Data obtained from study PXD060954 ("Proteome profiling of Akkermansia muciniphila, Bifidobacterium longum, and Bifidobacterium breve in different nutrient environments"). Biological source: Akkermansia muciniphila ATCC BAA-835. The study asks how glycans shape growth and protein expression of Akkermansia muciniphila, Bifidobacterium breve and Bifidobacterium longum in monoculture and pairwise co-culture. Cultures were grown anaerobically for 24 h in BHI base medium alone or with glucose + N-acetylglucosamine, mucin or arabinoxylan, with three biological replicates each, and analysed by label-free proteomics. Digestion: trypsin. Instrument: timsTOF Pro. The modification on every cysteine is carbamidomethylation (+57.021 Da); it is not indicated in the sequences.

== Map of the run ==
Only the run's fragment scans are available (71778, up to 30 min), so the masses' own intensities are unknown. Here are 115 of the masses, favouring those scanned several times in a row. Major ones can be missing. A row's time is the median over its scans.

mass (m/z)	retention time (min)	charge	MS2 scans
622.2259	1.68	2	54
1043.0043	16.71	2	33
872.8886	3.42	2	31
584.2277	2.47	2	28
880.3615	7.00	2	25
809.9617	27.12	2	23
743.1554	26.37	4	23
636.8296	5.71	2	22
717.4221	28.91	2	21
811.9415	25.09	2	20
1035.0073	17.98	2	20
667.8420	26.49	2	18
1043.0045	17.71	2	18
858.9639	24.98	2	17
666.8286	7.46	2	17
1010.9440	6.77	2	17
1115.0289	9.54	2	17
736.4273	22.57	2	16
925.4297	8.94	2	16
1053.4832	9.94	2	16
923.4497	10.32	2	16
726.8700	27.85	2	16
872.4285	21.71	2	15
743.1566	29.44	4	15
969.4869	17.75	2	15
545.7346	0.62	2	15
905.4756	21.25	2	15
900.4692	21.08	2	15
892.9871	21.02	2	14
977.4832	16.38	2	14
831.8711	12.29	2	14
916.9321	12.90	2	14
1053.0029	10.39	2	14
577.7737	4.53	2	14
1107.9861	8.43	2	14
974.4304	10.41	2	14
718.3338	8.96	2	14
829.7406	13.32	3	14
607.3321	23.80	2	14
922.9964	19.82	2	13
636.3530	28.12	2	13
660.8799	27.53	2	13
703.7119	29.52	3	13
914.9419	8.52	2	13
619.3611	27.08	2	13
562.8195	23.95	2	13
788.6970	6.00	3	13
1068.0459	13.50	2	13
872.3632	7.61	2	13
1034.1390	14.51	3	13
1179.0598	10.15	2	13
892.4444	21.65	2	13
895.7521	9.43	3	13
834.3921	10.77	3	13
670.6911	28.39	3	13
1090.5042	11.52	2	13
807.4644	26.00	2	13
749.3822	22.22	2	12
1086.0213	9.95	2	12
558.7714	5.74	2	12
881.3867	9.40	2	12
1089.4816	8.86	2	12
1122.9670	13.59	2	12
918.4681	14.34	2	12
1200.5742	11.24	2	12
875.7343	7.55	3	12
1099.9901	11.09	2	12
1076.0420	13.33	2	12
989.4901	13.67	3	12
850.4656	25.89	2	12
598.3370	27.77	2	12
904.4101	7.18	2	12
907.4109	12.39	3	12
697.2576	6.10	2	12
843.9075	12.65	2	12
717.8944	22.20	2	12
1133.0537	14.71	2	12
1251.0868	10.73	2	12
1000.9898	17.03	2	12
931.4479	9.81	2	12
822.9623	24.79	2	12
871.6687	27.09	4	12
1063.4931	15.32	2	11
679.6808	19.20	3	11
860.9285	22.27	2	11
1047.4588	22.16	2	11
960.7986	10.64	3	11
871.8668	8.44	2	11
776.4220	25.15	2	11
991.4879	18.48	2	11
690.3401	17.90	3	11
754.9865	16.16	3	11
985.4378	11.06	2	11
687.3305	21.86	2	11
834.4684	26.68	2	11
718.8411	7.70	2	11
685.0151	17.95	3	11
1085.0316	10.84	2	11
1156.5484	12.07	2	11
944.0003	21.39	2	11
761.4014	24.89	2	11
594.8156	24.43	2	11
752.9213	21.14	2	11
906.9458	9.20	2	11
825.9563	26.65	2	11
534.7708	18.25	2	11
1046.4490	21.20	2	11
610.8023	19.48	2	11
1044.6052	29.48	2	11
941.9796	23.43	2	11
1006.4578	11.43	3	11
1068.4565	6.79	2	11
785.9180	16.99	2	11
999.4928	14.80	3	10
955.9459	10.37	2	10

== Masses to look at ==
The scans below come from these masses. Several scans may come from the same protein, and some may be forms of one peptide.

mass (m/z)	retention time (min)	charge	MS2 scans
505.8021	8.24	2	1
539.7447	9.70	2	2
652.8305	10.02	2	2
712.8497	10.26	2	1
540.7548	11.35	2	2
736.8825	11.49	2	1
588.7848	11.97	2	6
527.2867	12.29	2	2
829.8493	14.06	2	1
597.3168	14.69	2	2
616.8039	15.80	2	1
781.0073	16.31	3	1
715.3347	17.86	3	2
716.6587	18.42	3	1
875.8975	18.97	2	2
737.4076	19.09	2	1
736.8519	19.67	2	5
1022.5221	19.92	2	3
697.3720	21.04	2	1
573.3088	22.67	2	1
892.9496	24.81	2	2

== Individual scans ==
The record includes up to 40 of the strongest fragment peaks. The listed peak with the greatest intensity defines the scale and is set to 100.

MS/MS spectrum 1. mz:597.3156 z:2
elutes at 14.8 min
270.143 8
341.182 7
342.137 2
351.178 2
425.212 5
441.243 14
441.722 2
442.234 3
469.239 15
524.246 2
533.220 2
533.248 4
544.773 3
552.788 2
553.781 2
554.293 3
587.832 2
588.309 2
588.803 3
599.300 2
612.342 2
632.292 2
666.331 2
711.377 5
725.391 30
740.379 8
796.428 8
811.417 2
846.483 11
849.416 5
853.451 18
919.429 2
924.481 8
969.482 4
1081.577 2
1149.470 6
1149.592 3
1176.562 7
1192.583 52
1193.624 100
Peak annotations: none made
Best match: not identified

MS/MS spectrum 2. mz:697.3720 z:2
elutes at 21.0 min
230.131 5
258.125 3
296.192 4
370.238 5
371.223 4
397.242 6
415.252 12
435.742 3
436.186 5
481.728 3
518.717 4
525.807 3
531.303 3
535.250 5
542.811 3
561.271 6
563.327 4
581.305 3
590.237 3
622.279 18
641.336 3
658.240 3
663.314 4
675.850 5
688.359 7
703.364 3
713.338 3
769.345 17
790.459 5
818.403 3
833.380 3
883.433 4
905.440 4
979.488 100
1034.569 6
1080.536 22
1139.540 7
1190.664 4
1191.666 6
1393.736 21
Peak annotations:
y3: 436.19
y4: 535.25
y5: 622.28
y6: 769.35
y8: 979.49
y9: 1080.54
b4: 415.25
y8-NH3²⁺: 481.73
y10-H2O²⁺: 581.31
b3-H2O: 296.19
b4-H2O: 397.24
parent-H2O²⁺: 688.36
parent: 1393.74
Best match: LTVTPLFSVCEK
Match probability: 99%
From: Anaerobic ribonucleoside-triphosphate reductase (Amuc_0862, B2UQG0)

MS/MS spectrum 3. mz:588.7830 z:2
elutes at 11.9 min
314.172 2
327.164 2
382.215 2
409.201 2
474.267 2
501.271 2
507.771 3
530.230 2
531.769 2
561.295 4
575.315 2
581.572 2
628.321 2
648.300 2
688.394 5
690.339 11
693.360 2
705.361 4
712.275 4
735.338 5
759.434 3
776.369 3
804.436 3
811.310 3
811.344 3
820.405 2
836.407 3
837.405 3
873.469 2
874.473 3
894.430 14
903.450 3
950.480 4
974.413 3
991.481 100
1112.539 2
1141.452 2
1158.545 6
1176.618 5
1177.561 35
Peak annotations:
y5: 561.30
y6: 690.34
y7: 837.41
y8: 894.43
y9: 991.48
y10²⁺: 531.77
Best match: NAPGFEESVAR
Match probability: 99%
From: Exodeoxyribonuclease 7 small subunit (xseB, B2UMV0)

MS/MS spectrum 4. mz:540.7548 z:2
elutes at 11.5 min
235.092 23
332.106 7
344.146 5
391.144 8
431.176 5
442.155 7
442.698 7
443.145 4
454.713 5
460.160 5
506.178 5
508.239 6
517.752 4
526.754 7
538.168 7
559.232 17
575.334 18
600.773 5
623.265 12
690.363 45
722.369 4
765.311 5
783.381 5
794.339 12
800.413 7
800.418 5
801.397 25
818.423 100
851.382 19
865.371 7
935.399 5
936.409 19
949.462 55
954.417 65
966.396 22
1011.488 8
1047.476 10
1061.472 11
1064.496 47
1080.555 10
Peak annotations:
y5: 575.33
y6: 690.36
y7: 818.42
y8: 949.46
b3: 391.14
b4: 506.18
y7-H2O: 800.41
y7-NH3: 801.40
a2: 235.09
int DSE: 332.11
int DSEV: 431.18
Best match: MMQDSEVIK
Match probability: 99%
From: YcxB-like protein domain-containing protein (Amuc_2047, B2UP86)
Probably mixed in: LDDLDDVM[+15.9949]K [z=2] - b3 344.15, y4 508.24, y5 623.27, y7 851.38

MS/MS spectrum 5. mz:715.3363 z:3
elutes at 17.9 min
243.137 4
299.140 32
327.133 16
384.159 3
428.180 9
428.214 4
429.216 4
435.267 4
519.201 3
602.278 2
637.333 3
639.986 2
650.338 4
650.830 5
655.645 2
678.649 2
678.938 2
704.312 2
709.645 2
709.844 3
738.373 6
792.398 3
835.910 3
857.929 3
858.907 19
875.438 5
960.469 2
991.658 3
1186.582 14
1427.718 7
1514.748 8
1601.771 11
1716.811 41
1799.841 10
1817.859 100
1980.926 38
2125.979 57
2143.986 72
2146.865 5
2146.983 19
Peak annotations:
y3: 435.27
y5: 637.33
y6: 738.37
y7: 875.44
y10: 1186.58
y11²⁺: 650.34
y12: 1427.72
y13: 1514.75
y14: 1601.77
y15: 1716.81
y15²⁺: 858.91
y16: 1817.86
y17: 1980.93
b2: 327.13
b3: 428.18
y7-H2O²⁺: 429.22
y14-H2O²⁺: 792.40
y16-H2O: 1799.84
a2: 299.14
parent: 2143.99
Best match: YYTN[+0.9840]SSQLPVDHTSDLFR
Match probability: 95%
From: Anaerobic ribonucleoside-triphosphate reductase (Amuc_0862, B2UQG0)

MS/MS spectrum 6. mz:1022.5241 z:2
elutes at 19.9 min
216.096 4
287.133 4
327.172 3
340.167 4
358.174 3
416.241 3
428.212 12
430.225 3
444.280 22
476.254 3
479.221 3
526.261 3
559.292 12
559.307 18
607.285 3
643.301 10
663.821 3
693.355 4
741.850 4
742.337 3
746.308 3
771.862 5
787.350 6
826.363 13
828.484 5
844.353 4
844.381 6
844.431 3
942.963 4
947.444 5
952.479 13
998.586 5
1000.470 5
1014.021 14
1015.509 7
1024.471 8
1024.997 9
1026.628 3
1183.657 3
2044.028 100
Peak annotations: none made
Best match: no reliable match

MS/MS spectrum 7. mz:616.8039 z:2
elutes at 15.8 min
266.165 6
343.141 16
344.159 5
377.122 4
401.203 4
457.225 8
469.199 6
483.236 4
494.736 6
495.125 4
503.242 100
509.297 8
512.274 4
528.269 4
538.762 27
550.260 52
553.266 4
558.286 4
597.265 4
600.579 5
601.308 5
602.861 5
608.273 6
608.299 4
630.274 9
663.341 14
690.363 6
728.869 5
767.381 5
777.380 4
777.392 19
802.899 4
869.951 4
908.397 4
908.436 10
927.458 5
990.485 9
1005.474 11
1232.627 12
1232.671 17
Peak annotations:
y4: 550.26
y5: 663.34
y6: 777.39
y7: 908.44
y8: 1005.47
y8²⁺: 503.24
y9²⁺: 538.76
y8-NH3²⁺: 494.74
parent-NH3²⁺: 608.30
int PMN: 343.14
Best match: GVAPMNIPYDR
Match probability: 99%
From: YcxB-like protein domain-containing protein (Amuc_2047, B2UP86)

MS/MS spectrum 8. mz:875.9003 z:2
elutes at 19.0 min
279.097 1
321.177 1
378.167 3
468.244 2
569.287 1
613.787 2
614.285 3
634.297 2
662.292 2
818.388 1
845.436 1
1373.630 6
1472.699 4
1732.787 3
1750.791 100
Peak annotations:
y3: 321.18
y4: 468.24
y5: 569.29
y7: 845.44
y10²⁺: 613.79
y11: 1373.63
y12: 1472.70
y13²⁺: 818.39
b2: 279.10
b3: 378.17
b5: 662.29
a5: 634.30
parent: 1750.79
Best match: DYVFHEDYLTFSSK
Match probability: 99%
From: YcxB-like protein domain-containing protein (Amuc_2047, B2UP86)

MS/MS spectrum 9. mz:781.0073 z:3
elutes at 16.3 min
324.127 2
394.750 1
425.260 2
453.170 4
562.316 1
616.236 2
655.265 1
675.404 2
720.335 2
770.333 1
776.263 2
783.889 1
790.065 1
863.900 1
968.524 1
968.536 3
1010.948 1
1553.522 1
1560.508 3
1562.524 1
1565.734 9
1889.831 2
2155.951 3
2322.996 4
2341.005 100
Peak annotations:
y3: 425.26
y4: 562.32
y5: 675.40
y6²⁺: 394.75
y12: 1565.73
b3: 324.13
b4: 453.17
b5: 616.24
b6: 776.26
b12: 1553.52
parent: 2341.01
Best match: GEHEYCPFCDEELLHIHR
Match probability: 90%
From: Anaerobic ribonucleoside-triphosphate reductase (Amuc_0862, B2UQG0)

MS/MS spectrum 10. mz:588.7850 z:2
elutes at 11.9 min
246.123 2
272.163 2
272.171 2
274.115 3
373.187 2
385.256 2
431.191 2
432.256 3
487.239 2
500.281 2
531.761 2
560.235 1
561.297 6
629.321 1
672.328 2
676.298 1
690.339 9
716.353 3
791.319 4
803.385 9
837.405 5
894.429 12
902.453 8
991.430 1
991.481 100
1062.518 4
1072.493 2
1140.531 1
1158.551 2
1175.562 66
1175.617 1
The same precursor as scan 3 and at about the same time. Shared peaks include that scan's y5, y6, y7, y8, y9 and y10²⁺.
Peak annotations:
y4: 432.26
y5: 561.30
y6: 690.34
y7: 837.41
y8: 894.43
y9: 991.48
y10: 1062.52
y10²⁺: 531.76
y6-H2O: 672.33
int APGF: 373.19
int PGFE: 431.19
int PGFEE: 560.24
Best match: NAPGFEESVAR
Match probability: 99%
From: Exodeoxyribonuclease 7 small subunit (xseB, B2UMV0)

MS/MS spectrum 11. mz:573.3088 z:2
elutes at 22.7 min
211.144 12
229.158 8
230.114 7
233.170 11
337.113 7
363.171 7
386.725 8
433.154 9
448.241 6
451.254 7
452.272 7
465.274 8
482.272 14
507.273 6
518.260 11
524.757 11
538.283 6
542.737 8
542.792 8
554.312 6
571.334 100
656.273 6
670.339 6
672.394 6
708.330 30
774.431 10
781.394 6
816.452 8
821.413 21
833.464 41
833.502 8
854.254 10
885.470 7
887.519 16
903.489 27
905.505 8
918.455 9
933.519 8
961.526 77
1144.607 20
Peak annotations: none made
Best match: no confident match

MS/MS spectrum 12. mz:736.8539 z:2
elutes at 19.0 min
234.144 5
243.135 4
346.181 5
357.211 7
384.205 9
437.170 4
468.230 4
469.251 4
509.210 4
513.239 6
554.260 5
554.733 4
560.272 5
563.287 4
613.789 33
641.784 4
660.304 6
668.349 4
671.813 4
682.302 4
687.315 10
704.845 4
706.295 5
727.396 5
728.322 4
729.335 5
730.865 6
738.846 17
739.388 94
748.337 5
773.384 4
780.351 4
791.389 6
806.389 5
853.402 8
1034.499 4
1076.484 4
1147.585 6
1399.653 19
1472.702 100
Peak annotations:
y2: 234.14
y10²⁺: 613.79
y11²⁺: 687.32
b3: 384.21
b4: 513.24
parent: 1472.70
Best match: VFHEDYLTFSSK
Match probability: 75%
From: YcxB-like protein domain-containing protein (Amuc_2047, B2UP86), if the peptide is right

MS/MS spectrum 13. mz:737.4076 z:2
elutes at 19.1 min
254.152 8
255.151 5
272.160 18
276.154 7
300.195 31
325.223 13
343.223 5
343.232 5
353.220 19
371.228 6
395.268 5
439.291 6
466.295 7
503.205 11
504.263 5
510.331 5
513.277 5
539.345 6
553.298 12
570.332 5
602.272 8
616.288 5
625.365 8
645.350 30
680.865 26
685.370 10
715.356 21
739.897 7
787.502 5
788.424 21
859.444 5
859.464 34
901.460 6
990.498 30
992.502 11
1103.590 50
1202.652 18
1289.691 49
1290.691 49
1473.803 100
Peak annotations:
y2: 276.15
y5: 625.37
y6: 788.42
y7: 859.46
y8: 990.50
y9: 1103.59
y10: 1202.65
y11: 1289.69
y11²⁺: 645.35
y12²⁺: 680.87
b3: 272.16
b4: 371.23
b3-H2O: 254.15
b4-H2O: 353.22
b5-H2O: 466.30
a4: 343.23
parent: 1473.80
int MAYH: 503.21
int YHVL: 513.28
y11 13C: 1290.69
Best match: LASVIMAYHVLEK
Match probability: 99%
From: Nitroreductase (Amuc_2097, B2UPM8)

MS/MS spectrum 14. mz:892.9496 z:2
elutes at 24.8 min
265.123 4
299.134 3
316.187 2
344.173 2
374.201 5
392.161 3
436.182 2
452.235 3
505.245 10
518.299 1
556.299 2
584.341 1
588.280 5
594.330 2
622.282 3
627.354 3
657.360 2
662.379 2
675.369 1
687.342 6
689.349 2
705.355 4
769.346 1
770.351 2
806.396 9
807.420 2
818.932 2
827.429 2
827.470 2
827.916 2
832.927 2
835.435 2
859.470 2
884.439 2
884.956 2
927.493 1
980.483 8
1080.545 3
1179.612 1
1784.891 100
Against scan 2, the neutral mass is about 391.16 Da heavier. Shared peaks include scan 2's y3, y5, y6 and y9. Shifted by that mass: that scan's b4 to 806.40 (b7 here).
Peak annotations:
y3: 436.18
y5: 622.28
y6: 769.35
y9: 1080.55
y10: 1179.61
y14²⁺: 827.43
b3: 392.16
b4: 505.25
b6: 705.36
b7: 806.40
y14-NH3²⁺: 818.93
b5-H2O: 588.28
b6-H2O: 687.34
parent-NH3²⁺: 884.44
parent: 1784.89
int PYLTVT: 675.37
Best match: MPYLTVTPLFSVCEK
Match probability: 99%
From: Anaerobic ribonucleoside-triphosphate reductase (Amuc_0862, B2UQG0)

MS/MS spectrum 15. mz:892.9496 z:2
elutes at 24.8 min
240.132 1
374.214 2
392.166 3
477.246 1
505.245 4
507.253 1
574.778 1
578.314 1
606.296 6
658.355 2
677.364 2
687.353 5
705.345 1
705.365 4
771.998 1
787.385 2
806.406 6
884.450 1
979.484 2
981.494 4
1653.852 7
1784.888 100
Same precursor as scan 14 and at about the same time. Recurring here: scan 14's b3, b4, b6 and b7.
Peak annotations:
y8: 979.48
y14: 1653.85
b3: 392.17
b4: 505.25
b5: 606.30
b6: 705.37
b7: 806.41
b6-H2O: 687.35
a6: 677.36
parent-NH3²⁺: 884.45
parent: 1784.89
Best match: MPYLTVTPLFSVCEK
Match probability: 90%
From: Anaerobic ribonucleoside-triphosphate reductase (Amuc_0862, B2UQG0)

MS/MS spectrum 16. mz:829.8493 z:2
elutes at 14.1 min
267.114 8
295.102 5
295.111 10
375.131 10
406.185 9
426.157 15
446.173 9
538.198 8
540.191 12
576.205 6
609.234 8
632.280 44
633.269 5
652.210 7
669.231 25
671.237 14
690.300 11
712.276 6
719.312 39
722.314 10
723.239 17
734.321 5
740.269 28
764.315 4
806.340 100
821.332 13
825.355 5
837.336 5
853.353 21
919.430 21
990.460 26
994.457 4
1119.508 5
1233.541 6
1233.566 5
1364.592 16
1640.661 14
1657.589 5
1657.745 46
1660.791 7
Peak annotations:
y3: 406.19
y5: 632.28
y6: 719.31
y7: 806.34
y8: 919.43
y9: 990.46
y10: 1119.51
y11: 1233.54
y12: 1364.59
b2: 295.11
b3: 426.16
b4: 540.19
b5: 669.23
b6: 740.27
b7: 853.35
b5-NH3: 652.21
b6-NH3: 723.24
a2: 267.11
a6: 712.28
a7: 825.36
parent-NH3²⁺: 821.33
int MNE: 375.13
int YMNE: 538.20
Best match: MYMNEAISSPEACR
Match probability: 99%
From: Anaerobic ribonucleoside-triphosphate reductase (Amuc_0862, B2UQG0)

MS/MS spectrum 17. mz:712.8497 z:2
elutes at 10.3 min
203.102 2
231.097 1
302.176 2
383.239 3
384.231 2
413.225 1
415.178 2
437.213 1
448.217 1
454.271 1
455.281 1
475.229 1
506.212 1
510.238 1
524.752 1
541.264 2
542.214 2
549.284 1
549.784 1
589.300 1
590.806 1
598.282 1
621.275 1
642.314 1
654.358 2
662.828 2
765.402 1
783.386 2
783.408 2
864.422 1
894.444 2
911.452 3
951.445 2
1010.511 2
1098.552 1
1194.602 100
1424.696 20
Peak annotations:
y3: 383.24
y4: 454.27
y6: 654.36
y7: 783.41
y8: 911.45
y9: 1010.51
y10²⁺: 549.28
y11: 1194.60
b2: 231.10
b4: 415.18
b6: 642.31
y7-H2O: 765.40
y8-NH3: 894.44
y11-NH3²⁺: 589.30
a2: 203.10
parent: 1424.70
int EAHV: 437.21
int PSVQE: 541.26
y10²⁺ 13C: 549.78
Best match: TEPSVQEAEAHVK
Match probability: 99%
From: Probable endolytic peptidoglycan transglycosylase RlpA (rlpA, B2UQM0)

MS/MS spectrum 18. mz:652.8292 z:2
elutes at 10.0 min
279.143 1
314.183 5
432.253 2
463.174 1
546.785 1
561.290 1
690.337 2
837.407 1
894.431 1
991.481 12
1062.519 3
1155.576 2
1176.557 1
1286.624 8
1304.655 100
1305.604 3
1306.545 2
Against scan 10, this peptide measures about 128.09 Da heavier. The peaks in common include scan 10's y4, y5, y6, y7, y8, y9 and y10.
Peak annotations:
y4: 432.25
y5: 561.29
y6: 690.34
y7: 837.41
y8: 894.43
y9: 991.48
y10: 1062.52
y11: 1176.56
b3: 314.18
parent: 1304.66
Best match: KNAPGFEESVAR
Match probability: 99%
From: Exodeoxyribonuclease 7 small subunit (xseB, B2UMV0)

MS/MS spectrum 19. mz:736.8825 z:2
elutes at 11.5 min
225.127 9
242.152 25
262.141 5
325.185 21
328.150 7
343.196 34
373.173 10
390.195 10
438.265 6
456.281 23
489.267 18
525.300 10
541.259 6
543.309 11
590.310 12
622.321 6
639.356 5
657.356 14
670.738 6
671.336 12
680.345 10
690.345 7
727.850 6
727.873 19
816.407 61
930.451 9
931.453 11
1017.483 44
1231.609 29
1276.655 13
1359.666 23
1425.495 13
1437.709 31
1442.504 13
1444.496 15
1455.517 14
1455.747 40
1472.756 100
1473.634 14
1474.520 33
Peak annotations:
y2: 262.14
y3: 390.20
y4: 489.27
y5: 590.31
y7: 816.41
y8: 930.45
y9: 1017.48
y11: 1231.61
y12: 1359.67
y12²⁺: 680.35
b2: 242.15
b3: 343.20
b4: 456.28
b5: 543.31
b6: 657.36
y3-NH3: 373.17
y12-H2O²⁺: 671.34
b2-NH3: 225.13
b3-H2O: 325.19
b4-H2O: 438.27
b5-H2O: 525.30
b6-H2O: 639.36
parent-H2O²⁺: 727.87
parent: 1472.76
int PET: 328.15
Best match: IQTLSNPETVQDK
Match probability: 99%
From: Exodeoxyribonuclease 7 small subunit (xseB, B2UMV0)

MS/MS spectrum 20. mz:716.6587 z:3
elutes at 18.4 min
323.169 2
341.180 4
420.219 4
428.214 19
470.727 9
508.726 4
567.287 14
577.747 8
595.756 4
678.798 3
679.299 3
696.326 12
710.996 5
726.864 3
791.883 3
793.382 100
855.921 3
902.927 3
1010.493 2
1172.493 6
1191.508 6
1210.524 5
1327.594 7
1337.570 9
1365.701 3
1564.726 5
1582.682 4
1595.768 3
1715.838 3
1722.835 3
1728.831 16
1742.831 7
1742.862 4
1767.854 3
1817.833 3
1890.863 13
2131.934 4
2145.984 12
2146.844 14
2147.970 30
Peak annotations:
y4: 420.22
y5: 567.29
y6: 696.33
y7: 793.38
y8²⁺: 470.73
y14: 1564.73
y16: 1890.86
y6-NH3: 679.30
b8-H2O²⁺: 508.73
b10-NH3: 1191.51
b10-H2O²⁺: 595.76
b11-H2O: 1337.57
parent: 2147.97
Best match: EQYYAHLESSFPEFSASR
Match probability: 90%
From: Nitroreductase (Amuc_2097, B2UPM8)

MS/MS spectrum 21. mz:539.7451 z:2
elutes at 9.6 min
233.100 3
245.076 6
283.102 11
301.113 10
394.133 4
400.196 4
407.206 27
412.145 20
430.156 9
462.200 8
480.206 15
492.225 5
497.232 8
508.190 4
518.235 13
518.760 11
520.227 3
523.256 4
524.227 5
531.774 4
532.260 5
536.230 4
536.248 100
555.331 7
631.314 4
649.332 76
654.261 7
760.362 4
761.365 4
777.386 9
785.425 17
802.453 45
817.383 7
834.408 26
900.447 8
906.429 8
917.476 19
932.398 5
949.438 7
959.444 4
Peak annotations:
y3: 407.21
y4: 536.25
y5: 649.33
y6: 777.39
y7: 834.41
y8: 949.44
b2: 245.08
b4: 430.16
y4-H2O: 518.24
y6-NH3: 760.36
y7-NH3: 817.38
b4-H2O: 412.15
int DGQ: 301.11
Best match: EDGQIEMTR
Match probability: 99%
From: Nitroreductase (Amuc_2097, B2UPM8)

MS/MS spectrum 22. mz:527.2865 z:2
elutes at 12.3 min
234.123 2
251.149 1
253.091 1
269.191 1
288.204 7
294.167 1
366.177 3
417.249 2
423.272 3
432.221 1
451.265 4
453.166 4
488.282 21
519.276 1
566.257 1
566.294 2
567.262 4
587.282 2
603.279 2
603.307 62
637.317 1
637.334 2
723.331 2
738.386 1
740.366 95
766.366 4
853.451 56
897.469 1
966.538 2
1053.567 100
Peak annotations:
y2: 288.20
y3: 417.25
y4: 488.28
y5: 603.31
y6: 740.37
y7: 853.45
y8: 966.54
b4: 451.27
b5: 566.29
b6: 637.33
b7: 766.37
y6-NH3: 723.33
a4: 423.27
parent: 1053.57
int LH: 251.15
int HD: 253.09
int LHD: 366.18
Best match: SILHDAELR
Match probability: 99%
From: Exodeoxyribonuclease 7 small subunit (xseB, B2UMV0)

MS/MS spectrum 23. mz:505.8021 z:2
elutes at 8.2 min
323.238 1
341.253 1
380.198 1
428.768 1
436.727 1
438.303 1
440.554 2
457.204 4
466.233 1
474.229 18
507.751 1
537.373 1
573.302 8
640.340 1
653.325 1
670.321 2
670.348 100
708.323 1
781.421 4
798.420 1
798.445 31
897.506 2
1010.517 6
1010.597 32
Peak annotations:
y4: 474.23
y5: 573.30
y6: 670.35
y7: 798.45
y8: 897.51
b3: 341.25
b4: 438.30
b5: 537.37
y4-NH3: 457.20
y6-NH3: 653.33
y7-NH3: 781.42
b3-H2O: 323.24
parent: 1010.60
Best match: LVKPVPSDR
Match probability: 99%
From: YcxB-like protein domain-containing protein (Amuc_2047, B2UP86)

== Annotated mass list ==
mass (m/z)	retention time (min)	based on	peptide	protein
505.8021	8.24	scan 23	LVKPVPSDR	YcxB-like protein domain-containing protein (B2UP86)
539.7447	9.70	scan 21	EDGQIEMTR	Nitroreductase (B2UPM8)
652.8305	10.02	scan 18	KNAPGFEESVAR	xseB
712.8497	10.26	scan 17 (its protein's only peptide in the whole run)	TEPSVQEAEAHVK	rlpA (rests on one peptide)
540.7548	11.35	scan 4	MMQDSEVIK	YcxB-like protein domain-containing protein (B2UP86)
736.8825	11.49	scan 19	IQTLSNPETVQDK	xseB
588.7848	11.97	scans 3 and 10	NAPGFEESVAR	xseB
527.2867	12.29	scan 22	SILHDAELR	xseB
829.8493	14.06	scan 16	MYMNEAISSPEACR	Anaerobic ribonucleoside-triphosphate reductase (B2UQG0)
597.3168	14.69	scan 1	unknown	-
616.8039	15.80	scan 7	GVAPMNIPYDR	YcxB-like protein domain-containing protein (B2UP86)
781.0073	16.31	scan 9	GEHEYCPFCDEELLHIHR	Anaerobic ribonucleoside-triphosphate reductase (B2UQG0)
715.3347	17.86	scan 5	YYTN[+0.9840]SSQLPVDHTSDLFR	Anaerobic ribonucleoside-triphosphate reductase (B2UQG0)
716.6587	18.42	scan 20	EQYYAHLESSFPEFSASR	Nitroreductase (B2UPM8)
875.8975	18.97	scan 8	DYVFHEDYLTFSSK	YcxB-like protein domain-containing protein (B2UP86)
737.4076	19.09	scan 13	LASVIMAYHVLEK	Nitroreductase (B2UPM8)
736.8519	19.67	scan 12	VFHEDYLTFSSK (uncertain)	YcxB-like protein domain-containing protein (B2UP86), if the peptide is right
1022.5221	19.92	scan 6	unknown	-
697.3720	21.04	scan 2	LTVTPLFSVCEK	Anaerobic ribonucleoside-triphosphate reductase (B2UQG0)
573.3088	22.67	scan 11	unknown	-
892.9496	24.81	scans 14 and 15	MPYLTVTPLFSVCEK	Anaerobic ribonucleoside-triphosphate reductase (B2UQG0)

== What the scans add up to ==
- Scans 2, 5, 9, 14, 15 and 16: 5 peptides of Anaerobic ribonucleoside-triphosphate reductase (Amuc_0862, B2UQG0). These scans cover residues 597-614, 634-647, 659-673 and 679-696 of its 698 residues.
- Scans 3, 10, 18, 19 and 22: 4 peptides of Exodeoxyribonuclease 7 small subunit (xseB, B2UMV0). These scans cover residues 6-17 and 51-72 of its 86 residues.
- Scans 4, 7, 8 and 23: 4 peptides of YcxB-like protein domain-containing protein (Amuc_2047, B2UP86). These scans cover residues 1-18 and 104-128 of its 179 residues. Scan 12 may belong here too.
- Scans 13, 20 and 21: 3 peptides of Nitroreductase (Amuc_2097, B2UPM8). These scans cover residues 54-66 and 144-170 of its 334 residues.